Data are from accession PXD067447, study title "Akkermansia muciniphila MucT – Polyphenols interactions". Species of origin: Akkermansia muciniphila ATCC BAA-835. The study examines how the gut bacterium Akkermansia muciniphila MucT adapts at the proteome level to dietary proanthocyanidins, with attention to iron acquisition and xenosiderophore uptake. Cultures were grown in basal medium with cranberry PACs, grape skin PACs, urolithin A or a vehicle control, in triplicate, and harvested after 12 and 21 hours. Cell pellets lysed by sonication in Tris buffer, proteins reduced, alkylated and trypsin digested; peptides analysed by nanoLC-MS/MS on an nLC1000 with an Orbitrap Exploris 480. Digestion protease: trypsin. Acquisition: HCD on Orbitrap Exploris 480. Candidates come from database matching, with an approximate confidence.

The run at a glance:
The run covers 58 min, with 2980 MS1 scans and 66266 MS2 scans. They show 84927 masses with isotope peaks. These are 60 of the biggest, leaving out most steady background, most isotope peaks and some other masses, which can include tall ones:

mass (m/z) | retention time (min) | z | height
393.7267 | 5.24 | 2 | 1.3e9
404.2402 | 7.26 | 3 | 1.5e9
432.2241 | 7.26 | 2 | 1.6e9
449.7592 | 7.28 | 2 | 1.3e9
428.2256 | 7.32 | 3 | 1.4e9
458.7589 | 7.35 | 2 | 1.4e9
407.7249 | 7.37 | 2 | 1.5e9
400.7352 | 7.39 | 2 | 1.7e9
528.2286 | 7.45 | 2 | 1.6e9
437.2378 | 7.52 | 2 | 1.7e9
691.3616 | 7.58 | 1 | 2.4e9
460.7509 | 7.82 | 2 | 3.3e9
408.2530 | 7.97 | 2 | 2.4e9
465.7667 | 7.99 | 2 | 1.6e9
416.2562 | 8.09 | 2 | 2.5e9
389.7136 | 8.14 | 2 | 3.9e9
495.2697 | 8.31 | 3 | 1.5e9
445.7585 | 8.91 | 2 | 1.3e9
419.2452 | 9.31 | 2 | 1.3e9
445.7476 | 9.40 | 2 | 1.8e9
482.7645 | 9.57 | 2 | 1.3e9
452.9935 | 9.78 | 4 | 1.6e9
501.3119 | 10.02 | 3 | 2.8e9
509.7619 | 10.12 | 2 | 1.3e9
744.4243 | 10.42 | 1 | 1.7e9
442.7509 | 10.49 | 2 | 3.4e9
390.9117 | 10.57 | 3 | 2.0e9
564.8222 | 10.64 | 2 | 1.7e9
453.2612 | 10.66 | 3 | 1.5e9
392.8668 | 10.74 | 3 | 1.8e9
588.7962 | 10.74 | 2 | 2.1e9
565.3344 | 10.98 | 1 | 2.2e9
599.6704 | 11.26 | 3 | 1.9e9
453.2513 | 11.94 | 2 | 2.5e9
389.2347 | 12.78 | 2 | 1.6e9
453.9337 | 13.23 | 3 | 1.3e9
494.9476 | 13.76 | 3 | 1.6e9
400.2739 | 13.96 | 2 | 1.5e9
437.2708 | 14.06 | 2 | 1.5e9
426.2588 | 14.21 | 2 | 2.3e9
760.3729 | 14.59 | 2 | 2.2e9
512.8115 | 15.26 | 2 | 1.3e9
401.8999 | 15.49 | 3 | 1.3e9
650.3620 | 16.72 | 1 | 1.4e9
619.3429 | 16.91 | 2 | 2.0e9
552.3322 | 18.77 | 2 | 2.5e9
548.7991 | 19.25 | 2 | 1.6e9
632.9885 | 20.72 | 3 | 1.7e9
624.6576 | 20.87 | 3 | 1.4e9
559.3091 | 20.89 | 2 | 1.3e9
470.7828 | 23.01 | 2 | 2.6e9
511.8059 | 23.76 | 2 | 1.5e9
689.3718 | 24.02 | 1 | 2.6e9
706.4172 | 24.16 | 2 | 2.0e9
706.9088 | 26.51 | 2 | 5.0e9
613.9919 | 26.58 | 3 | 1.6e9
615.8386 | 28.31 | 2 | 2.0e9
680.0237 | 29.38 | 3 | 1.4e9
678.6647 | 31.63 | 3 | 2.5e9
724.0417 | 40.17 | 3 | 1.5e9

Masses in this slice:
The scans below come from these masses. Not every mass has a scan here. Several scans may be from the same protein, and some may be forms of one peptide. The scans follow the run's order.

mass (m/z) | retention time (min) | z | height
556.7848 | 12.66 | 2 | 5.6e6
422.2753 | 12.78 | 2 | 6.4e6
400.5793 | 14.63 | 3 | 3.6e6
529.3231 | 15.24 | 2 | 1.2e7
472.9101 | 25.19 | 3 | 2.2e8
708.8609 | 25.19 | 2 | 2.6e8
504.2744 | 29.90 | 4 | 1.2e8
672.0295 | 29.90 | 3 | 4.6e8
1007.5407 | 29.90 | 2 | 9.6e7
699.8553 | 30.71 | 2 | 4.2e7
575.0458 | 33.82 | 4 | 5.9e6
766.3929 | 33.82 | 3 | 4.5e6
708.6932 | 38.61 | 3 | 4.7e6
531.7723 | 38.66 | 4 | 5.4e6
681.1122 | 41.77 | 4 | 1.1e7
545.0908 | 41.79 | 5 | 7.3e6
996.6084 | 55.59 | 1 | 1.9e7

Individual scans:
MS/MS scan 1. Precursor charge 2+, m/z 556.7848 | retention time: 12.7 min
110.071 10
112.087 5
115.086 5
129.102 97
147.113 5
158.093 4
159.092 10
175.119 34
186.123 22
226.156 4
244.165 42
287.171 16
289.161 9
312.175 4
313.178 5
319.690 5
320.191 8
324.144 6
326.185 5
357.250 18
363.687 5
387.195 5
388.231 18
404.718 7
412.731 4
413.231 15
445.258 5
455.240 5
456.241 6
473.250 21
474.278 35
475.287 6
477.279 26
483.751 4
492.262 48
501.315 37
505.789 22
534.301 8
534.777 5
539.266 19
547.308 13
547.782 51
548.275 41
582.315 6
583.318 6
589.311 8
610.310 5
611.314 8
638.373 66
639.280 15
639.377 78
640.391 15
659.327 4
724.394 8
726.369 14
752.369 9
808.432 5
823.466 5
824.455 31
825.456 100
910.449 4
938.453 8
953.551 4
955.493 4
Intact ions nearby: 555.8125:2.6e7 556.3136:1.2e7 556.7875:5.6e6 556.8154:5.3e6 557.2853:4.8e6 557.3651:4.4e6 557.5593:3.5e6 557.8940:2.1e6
Likeliest peptide: ETRHDLWR
Posterior probability: 0.99
Close rivals: none
Protein: Transcriptional regulator, MarR family with acetyltransferase activity (Amuc_0834, B2UQD2)
Explained peaks:
- imm. H, 110.071
- imm. R-17, 112.087
- y1-17, 158.093
- imm. W, 159.092
- y1, 175.119
- y5(2+), 363.687
- b3, 387.195
- y3, 474.278
- y7-17(2+), 483.751
- y7(2+), 492.262
- parent-18(2+), 547.782
- parent-17(2+), 548.275
- y4, 589.311
- b5, 639.280
- y5, 726.369
- b6, 752.369
- a7, 910.449
- b7, 938.453
Probable co-eluting peptide: TGKWHLVNR (2+), giving b3 287.171, y2 289.161, y3 388.231, b4 473.250, y4 501.315, b5 610.310, y5 638.373, y6 824.455

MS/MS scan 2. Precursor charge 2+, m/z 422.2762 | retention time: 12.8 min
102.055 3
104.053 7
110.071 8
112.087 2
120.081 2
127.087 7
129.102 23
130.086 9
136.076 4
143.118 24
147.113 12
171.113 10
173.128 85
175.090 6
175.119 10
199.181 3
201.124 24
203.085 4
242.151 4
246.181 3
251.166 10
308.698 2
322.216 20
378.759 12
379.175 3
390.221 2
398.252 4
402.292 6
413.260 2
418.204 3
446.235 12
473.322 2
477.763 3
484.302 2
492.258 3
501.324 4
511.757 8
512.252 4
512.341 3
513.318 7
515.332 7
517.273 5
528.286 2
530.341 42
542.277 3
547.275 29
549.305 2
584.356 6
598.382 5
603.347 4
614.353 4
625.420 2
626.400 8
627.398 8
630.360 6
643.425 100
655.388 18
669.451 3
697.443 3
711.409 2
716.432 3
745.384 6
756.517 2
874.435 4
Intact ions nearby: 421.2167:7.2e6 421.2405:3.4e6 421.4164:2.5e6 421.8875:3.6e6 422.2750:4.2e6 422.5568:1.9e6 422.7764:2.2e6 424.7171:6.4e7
Likeliest peptide: SLLQRVK
Posterior probability: 0.85
Close rivals: none
Protein: Transcriptional regulator, MarR family with acetyltransferase activity (Amuc_0834, B2UQD2)
Explained peaks:
- imm. R-17, 112.087
- y1-18, 129.102
- y1-17, 130.086
- y1, 147.113
- a2, 173.128
- b2, 201.124
- internal-LQ, 242.151
- y2, 246.181
- y5(2+), 322.216
- y6(2+), 378.759
- internal-LQR, 398.252
- y4-17, 513.318
- y4, 530.341
- y5-17, 626.400
- y5, 643.425
- b6, 697.443
- y6, 756.517
Probable co-eluting peptide: VDIVENR (2+), giving y1 175.119, y3 418.204, y4 517.273, y5 630.360, y6 745.384

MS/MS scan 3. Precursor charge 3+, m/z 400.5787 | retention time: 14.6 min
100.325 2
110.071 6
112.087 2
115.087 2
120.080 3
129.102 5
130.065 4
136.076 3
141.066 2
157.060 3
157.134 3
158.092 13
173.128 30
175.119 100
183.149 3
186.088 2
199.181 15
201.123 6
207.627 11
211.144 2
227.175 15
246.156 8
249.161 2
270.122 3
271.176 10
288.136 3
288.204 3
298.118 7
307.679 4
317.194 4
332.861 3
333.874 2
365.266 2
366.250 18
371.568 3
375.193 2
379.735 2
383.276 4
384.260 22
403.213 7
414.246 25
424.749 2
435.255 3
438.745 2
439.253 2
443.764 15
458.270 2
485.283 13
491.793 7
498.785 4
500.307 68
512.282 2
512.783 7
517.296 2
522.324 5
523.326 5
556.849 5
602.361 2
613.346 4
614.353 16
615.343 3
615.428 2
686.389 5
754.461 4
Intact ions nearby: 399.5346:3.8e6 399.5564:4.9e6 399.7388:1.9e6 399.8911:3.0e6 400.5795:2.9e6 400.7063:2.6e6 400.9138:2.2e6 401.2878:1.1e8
Relative to scan 2, the neutral mass is about 356.18 Da heavier. The peaks in common include scan 2's b2. Shifted by that mass, divided by the ion's charge: scan 2's y2 to 602.361 (y5 here), y5(2+) to 500.307 (y8(2+) here), y6(2+) to 556.849 (y9(2+) here).
Likeliest peptide: SLLQRVKEAR
Posterior probability: 0.99
Close rivals: none
Protein: Transcriptional regulator, MarR family with acetyltransferase activity (Amuc_0834, B2UQD2)
Explained peaks:
- imm. R-17, 112.087
- y1-17, 158.092
- a2, 173.128
- y1, 175.119
- internal-LL-28, 199.181
- b2, 201.123
- internal-LL, 227.175
- y2, 246.156
- y8(3+), 333.874
- y9(3+), 371.568
- y6(2+), 379.735
- y7-17(2+), 435.255
- y7(2+), 443.764
- y4-18, 485.283
- y8-17(2+), 491.793
- y8(2+), 500.307
- y9(2+), 556.849
- y5, 602.361

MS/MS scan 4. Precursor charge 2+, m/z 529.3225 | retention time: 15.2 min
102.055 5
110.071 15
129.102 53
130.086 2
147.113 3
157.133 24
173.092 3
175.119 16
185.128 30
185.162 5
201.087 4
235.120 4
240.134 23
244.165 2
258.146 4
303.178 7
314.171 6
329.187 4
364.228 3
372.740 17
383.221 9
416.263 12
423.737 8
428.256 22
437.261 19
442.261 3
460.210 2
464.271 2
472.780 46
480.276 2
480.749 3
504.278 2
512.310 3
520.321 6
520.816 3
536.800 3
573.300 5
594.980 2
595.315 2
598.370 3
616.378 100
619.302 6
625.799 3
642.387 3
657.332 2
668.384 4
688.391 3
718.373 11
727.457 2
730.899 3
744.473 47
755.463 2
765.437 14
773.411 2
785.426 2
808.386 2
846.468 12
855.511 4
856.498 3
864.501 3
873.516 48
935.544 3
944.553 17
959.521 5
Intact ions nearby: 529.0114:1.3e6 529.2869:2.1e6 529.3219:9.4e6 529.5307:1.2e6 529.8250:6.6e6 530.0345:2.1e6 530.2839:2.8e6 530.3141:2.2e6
Likeliest peptide: LAEKSLLQR
Posterior probability: 0.99
Close rivals: none
Protein: Transcriptional regulator, MarR family with acetyltransferase activity (Amuc_0834, B2UQD2)
Explained peaks:
- imm. E, 102.055
- a2, 157.133
- internal-AE-28, 173.092
- y1, 175.119
- b2, 185.128
- internal-AE, 201.087
- internal-EK-18, 240.134
- internal-EK, 258.146
- y2, 303.178
- b3, 314.171
- y6-17(2+), 364.228
- y6(2+), 372.740
- y3, 416.263
- y7-18(2+), 428.256
- y7(2+), 437.261
- b4, 442.261
- y8-17(2+), 464.271
- y8(2+), 472.780
- parent-18(2+), 520.321
- y5-18, 598.370
- y5, 616.378
- b6, 642.387
- y6, 744.473
- b7, 755.463
- y7-18, 855.511
- y7, 873.516
- y8, 944.553

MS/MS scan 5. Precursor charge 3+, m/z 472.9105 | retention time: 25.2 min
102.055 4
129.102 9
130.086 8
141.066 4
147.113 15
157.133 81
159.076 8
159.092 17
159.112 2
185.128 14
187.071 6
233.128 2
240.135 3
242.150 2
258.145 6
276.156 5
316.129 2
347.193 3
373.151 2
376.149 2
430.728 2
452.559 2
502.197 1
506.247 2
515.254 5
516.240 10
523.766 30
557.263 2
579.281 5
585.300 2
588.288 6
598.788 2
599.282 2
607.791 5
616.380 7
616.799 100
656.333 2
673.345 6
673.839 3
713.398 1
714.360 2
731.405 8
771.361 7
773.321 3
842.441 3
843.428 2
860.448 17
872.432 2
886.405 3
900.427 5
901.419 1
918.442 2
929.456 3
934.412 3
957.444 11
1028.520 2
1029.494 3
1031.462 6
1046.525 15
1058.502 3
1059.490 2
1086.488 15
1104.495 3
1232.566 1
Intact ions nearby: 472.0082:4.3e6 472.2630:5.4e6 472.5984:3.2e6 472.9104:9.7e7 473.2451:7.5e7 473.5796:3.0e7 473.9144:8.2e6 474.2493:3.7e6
Likeliest peptide: AIGEWEDRLAEK
Posterior probability: 0.99
Close rivals: none
Protein: Transcriptional regulator, MarR family with acetyltransferase activity (Amuc_0834, B2UQD2)
Explained peaks:
- imm. E, 102.055
- y1-18, 129.102
- y1-17, 130.086
- y1, 147.113
- a2, 157.133
- internal-GE-28, 159.076
- imm. W, 159.092
- b2, 185.128
- internal-GE, 187.071
- b3, 242.150
- y2-18, 258.145
- y2, 276.156
- internal-EW, 316.129
- y3, 347.193
- internal-GEW, 373.151
- y7(2+), 430.728
- internal-GEWE, 502.197
- y8-17(2+), 515.254
- y8(2+), 523.766
- y9-18(2+), 579.281
- y9(2+), 588.288
- y10-18(2+), 607.791
- y5, 616.380
- y10(2+), 616.799
- y11(2+), 673.345
- y6-18, 713.398
- y6, 731.405
- y7-18, 842.441
- y7-17, 843.428
- y7, 860.448
- b8, 957.444
- y8-18, 1028.520
- y8-17, 1029.494
- y8, 1046.525

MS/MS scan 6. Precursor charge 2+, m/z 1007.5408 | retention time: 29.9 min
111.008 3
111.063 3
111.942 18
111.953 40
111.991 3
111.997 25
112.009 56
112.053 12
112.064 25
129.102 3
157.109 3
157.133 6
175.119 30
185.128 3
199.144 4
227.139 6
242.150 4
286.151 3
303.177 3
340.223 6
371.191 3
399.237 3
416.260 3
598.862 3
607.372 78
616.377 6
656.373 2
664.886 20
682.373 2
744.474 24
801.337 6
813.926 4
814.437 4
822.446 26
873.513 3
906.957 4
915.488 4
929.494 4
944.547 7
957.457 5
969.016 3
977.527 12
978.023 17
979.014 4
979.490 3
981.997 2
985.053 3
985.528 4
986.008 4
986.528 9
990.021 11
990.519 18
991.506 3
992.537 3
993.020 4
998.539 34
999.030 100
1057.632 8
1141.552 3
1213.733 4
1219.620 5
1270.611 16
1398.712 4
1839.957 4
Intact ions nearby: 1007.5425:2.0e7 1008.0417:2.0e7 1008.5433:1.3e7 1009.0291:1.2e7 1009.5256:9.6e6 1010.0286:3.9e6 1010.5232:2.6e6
Against scan 5, the neutral mass is about 597.36 Da heavier. The peaks in common include that scan's b2, b3 and b8. Moved by the same mass, divided by the ion's charge: scan 5's y1 to 744.474 (y6 here), y2 to 873.513 (y7 here), y3 to 944.547 (y8 here), y5 to 1213.733 (y10 here), y8(2+) to 822.446 (y13(2+) here).
Likeliest peptide: AIGEWEDRLAEKSLLQR
Posterior probability: 0.99
Close rivals: none
Protein: Transcriptional regulator, MarR family with acetyltransferase activity (Amuc_0834, B2UQD2)
Explained peaks:
- y1-18, 157.109
- a2, 157.133
- y1, 175.119
- b2, 185.128
- b3, 242.150
- y2-17, 286.151
- y2, 303.177
- b4, 371.191
- y3-17, 399.237
- y3, 416.260
- y10-17(2+), 598.862
- y10(2+), 607.372
- y5, 616.377
- y11-17(2+), 656.373
- y11(2+), 664.886
- y6, 744.474
- b7, 801.337
- y13-17(2+), 813.926
- y13(2+), 822.446
- y7, 873.513
- y15-17(2+), 906.957
- y15(2+), 915.488
- y8, 944.547
- b8, 957.457
- parent-18(2+), 998.539
- parent-17(2+), 999.030
- y9, 1057.632
- b10, 1141.552
- y10, 1213.733
- b11, 1270.611
- b12, 1398.712
- b16, 1839.957

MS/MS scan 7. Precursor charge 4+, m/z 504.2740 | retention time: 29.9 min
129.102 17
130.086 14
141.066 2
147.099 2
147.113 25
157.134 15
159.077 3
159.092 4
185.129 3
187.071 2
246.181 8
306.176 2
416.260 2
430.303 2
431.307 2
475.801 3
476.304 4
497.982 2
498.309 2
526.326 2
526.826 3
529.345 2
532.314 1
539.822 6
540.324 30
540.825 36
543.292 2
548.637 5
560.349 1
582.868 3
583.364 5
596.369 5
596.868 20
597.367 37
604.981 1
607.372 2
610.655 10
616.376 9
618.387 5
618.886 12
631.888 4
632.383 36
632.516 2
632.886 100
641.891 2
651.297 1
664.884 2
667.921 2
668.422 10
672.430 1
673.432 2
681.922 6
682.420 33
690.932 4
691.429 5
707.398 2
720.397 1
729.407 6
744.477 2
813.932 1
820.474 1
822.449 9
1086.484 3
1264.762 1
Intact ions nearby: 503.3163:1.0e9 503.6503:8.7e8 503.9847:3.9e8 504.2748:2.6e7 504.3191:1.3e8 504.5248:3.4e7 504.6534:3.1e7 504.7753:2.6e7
Same neutral mass as scan 6, at another charge and at about the same time. Shared peaks include that scan's b2, y3, y5, y6, y10(2+), y11(2+) and y13(2+).
Likeliest peptide: AIGEWEDRLAEKSLLQR
Posterior probability: 0.90
Close rivals: none
Protein: Transcriptional regulator, MarR family with acetyltransferase activity (Amuc_0834, B2UQD2)
Explained peaks:
- a2, 157.134
- imm. W, 159.092
- b2, 185.129
- y3, 416.260
- y4, 529.345
- y13(3+), 548.637
- y10(2+), 607.372
- y15(3+), 610.655
- y5, 616.376
- y11(2+), 664.884
- y12-18(2+), 720.397
- y12(2+), 729.407
- y6, 744.477
- y13-17(2+), 813.932
- y13(2+), 822.449

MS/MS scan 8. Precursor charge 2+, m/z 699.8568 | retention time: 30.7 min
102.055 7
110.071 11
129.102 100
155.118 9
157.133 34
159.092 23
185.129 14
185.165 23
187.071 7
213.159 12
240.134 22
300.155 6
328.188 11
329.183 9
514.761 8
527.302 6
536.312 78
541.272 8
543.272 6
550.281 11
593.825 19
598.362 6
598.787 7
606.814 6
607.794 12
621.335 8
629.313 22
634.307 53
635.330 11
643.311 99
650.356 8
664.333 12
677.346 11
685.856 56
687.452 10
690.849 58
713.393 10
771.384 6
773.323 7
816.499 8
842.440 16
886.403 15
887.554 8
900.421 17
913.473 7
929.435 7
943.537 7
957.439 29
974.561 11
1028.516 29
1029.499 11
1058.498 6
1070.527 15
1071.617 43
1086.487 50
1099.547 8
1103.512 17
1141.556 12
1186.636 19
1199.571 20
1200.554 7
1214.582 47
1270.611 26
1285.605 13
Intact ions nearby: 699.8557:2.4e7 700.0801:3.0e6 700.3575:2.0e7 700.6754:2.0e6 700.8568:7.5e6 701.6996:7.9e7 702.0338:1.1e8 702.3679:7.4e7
Likeliest peptide: not identified

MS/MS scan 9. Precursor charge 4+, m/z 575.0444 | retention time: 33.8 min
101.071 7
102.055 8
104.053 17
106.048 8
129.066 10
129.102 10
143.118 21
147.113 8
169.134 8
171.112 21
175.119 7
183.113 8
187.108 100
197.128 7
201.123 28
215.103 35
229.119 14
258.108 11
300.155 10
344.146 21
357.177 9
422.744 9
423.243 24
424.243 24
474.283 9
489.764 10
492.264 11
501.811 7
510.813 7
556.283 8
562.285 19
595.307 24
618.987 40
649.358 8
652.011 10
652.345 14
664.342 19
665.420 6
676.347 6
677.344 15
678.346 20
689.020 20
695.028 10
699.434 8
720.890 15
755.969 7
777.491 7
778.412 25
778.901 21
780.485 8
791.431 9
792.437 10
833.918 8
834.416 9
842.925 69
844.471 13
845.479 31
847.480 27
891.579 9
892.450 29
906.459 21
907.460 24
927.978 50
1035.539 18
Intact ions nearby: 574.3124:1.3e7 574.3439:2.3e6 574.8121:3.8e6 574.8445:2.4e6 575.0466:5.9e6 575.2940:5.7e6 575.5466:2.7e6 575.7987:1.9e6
Relative to scan 1, the neutral mass is about 1184.59 Da heavier. Recurring here: scan 1's y1, y3 and y7(2+).
Likeliest peptide: DVEVAVEDISKETRHDLWR
Posterior probability: 0.99
Close rivals: none
Protein: Transcriptional regulator, MarR family with acetyltransferase activity (Amuc_0834, B2UQD2)
Explained peaks:
- imm. E, 102.055
- internal-VA-28, 143.118
- internal-VA, 171.112
- y1, 175.119
- internal-IS-18, 183.113
- a2, 187.108
- internal-IS, 201.123
- b2, 215.103
- internal-VE, 229.119
- internal-EVA, 300.155
- b3, 344.146
- y3, 474.283
- y7(2+), 492.264
- y13(3+), 562.285
- y14(3+), 595.307
- y15(3+), 618.987
- y16(3+), 652.011
- y16(3+) 13C, 652.345
- y10(2+), 664.342
- y17(3+), 695.028
- y11(2+), 720.890
- y13-18(2+), 833.918
- y13-17(2+), 834.416
- y13(2+), 842.925
- y15(2+), 927.978

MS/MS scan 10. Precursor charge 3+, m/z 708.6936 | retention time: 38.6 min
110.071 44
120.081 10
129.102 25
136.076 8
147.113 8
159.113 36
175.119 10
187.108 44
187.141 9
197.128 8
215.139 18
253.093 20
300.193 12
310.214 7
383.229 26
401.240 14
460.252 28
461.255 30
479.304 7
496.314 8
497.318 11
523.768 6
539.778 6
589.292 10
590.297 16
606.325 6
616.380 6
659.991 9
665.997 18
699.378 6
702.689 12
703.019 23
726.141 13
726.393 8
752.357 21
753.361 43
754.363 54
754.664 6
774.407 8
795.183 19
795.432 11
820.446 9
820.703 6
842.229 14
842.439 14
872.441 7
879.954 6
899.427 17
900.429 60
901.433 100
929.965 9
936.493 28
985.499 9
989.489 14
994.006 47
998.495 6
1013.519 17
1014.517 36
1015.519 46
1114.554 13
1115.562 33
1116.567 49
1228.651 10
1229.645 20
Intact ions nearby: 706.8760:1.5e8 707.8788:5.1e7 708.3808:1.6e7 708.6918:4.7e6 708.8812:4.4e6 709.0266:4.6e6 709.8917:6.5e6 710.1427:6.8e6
Against scan 5, this peptide measures about 707.35 Da heavier. Recurring here: that scan's y1, y5 and y8(2+).
Likeliest peptide: HDLWRAIGEWEDRLAEK
Posterior probability: 0.90
Close rivals: none
Protein: Transcriptional regulator, MarR family with acetyltransferase activity (Amuc_0834, B2UQD2)
Explained peaks:
- imm. H, 110.071
- y1-18, 129.102
- y1, 147.113
- b2, 253.093
- y8(2+), 523.768
- b9(2+), 539.778
- y5, 616.380
- parent-18(3+), 702.689
- parent-17(3+), 703.019
- y7-18, 842.439
- y14(2+), 879.954
- y15(2+), 936.493
- y16-17(2+), 985.499
- b16(2+), 989.489
- y16(2+), 994.006

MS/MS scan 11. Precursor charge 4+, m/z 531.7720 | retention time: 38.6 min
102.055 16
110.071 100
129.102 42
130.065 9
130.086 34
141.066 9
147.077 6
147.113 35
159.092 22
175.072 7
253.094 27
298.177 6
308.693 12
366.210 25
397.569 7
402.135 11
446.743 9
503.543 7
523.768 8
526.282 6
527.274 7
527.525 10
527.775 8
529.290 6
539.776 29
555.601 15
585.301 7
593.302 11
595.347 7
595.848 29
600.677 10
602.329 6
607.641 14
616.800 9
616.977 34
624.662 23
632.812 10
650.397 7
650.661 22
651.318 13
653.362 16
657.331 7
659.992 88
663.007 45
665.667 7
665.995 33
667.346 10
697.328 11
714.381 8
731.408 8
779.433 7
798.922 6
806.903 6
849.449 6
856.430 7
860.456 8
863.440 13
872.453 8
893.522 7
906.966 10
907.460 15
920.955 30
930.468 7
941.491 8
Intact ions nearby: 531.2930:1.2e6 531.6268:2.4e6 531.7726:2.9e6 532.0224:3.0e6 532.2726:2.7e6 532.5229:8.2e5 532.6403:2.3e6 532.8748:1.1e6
Same neutral mass as scan 10, in a different charge state and at about the same time. Shared peaks include that scan's b2, b9(2+), y1 and y8(2+).
Likeliest peptide: HDLWRAIGEWEDRLAEK
Posterior probability: 0.99
Close rivals: none
Protein: Transcriptional regulator, MarR family with acetyltransferase activity (Amuc_0834, B2UQD2)
Explained peaks:
- imm. E, 102.055
- imm. H, 110.071
- y1-18, 129.102
- y1-17, 130.086
- y1, 147.113
- imm. W, 159.092
- b2, 253.094
- y5(2+), 308.693
- y6(2+), 366.210
- b7(2+), 446.743
- y8(2+), 523.768
- parent-18(4+), 527.274
- parent-18(4+) 13C, 527.525
- parent-18(4+) 13C2, 527.775
- b9(2+), 539.776
- b13(3+), 555.601
- b14(3+), 593.302
- y10(2+), 616.800
- b15(3+), 616.977
- y15(3+), 624.662
- b10(2+), 632.812
- b16(3+), 659.992
- y16(3+), 663.007
- y6-17, 714.381
- y6, 731.408
- y7, 860.456

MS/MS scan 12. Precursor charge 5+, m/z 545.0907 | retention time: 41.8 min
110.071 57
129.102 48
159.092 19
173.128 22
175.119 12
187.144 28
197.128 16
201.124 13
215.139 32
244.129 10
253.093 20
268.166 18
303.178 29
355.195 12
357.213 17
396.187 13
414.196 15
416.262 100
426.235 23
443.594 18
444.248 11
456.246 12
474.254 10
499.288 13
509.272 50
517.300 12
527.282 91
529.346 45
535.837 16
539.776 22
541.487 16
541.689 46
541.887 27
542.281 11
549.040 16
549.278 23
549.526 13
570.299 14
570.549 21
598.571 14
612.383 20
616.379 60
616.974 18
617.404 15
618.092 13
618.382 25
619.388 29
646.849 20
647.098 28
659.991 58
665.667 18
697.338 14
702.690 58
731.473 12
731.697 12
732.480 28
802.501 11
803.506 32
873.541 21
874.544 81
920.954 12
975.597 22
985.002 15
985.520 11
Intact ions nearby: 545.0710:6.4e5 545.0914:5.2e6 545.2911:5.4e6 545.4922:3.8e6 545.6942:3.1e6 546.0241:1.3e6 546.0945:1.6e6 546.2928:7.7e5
Compared with scan 11, this peptide measures about 597.36 Da heavier. The peaks in common include scan 11's b2, b9(2+), b15(3+) and b16(3+).
Likeliest peptide: HDLWRAIGEWEDRLAEKSLLQR
Posterior probability: 0.90
Close rivals: none
Protein: Transcriptional regulator, MarR family with acetyltransferase activity (Amuc_0834, B2UQD2)
Explained peaks:
- imm. H, 110.071
- imm. W, 159.092
- y1, 175.119
- b2, 253.093
- y2, 303.178
- y3, 416.262
- y11(3+), 443.594
- y4, 529.346
- b9(2+), 539.776
- parent-18(5+), 541.487
- parent-17(5+), 541.689
- parent-17(5+) 13C, 541.887
- y5, 616.379
- b15(3+), 616.974
- b16(3+), 659.991
- b11(2+), 697.338
- b17(3+), 702.690
- b18(3+), 731.697

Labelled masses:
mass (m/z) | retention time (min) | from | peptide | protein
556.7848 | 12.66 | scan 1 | ETRHDLWR | Transcriptional regulator, MarR family with acetyltransferase activity (B2UQD2)
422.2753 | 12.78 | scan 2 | SLLQRVK | Transcriptional regulator, MarR family with acetyltransferase activity (B2UQD2)
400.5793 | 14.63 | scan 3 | SLLQRVKEAR | Transcriptional regulator, MarR family with acetyltransferase activity (B2UQD2)
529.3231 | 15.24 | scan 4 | LAEKSLLQR | Transcriptional regulator, MarR family with acetyltransferase activity (B2UQD2)
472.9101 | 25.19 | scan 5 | AIGEWEDRLAEK | Transcriptional regulator, MarR family with acetyltransferase activity (B2UQD2)
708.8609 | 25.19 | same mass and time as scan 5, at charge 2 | AIGEWEDRLAEK | Transcriptional regulator, MarR family with acetyltransferase activity (B2UQD2)
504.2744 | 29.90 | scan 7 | AIGEWEDRLAEKSLLQR | Transcriptional regulator, MarR family with acetyltransferase activity (B2UQD2)
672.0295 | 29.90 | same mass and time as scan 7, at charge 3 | AIGEWEDRLAEKSLLQR | Transcriptional regulator, MarR family with acetyltransferase activity (B2UQD2)
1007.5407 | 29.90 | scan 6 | AIGEWEDRLAEKSLLQR | Transcriptional regulator, MarR family with acetyltransferase activity (B2UQD2)
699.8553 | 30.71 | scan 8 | unlabelled | -
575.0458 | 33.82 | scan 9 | DVEVAVEDISKETRHDLWR | Transcriptional regulator, MarR family with acetyltransferase activity (B2UQD2)
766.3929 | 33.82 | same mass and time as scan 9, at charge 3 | DVEVAVEDISKETRHDLWR | Transcriptional regulator, MarR family with acetyltransferase activity (B2UQD2)
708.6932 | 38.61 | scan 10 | HDLWRAIGEWEDRLAEK | Transcriptional regulator, MarR family with acetyltransferase activity (B2UQD2)
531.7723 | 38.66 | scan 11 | HDLWRAIGEWEDRLAEK | Transcriptional regulator, MarR family with acetyltransferase activity (B2UQD2)
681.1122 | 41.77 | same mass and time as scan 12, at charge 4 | HDLWRAIGEWEDRLAEKSLLQR | Transcriptional regulator, MarR family with acetyltransferase activity (B2UQD2)
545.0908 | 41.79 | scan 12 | HDLWRAIGEWEDRLAEKSLLQR | Transcriptional regulator, MarR family with acetyltransferase activity (B2UQD2)
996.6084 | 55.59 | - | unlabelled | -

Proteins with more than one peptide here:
- Scans 1, 2, 3, 4, 5, 6, 7, 9, 10, 11 and 12: 9 peptides of Transcriptional regulator, MarR family with acetyltransferase activity (Amuc_0834, B2UQD2). These scans cover residues 117-157 of its 318 residues.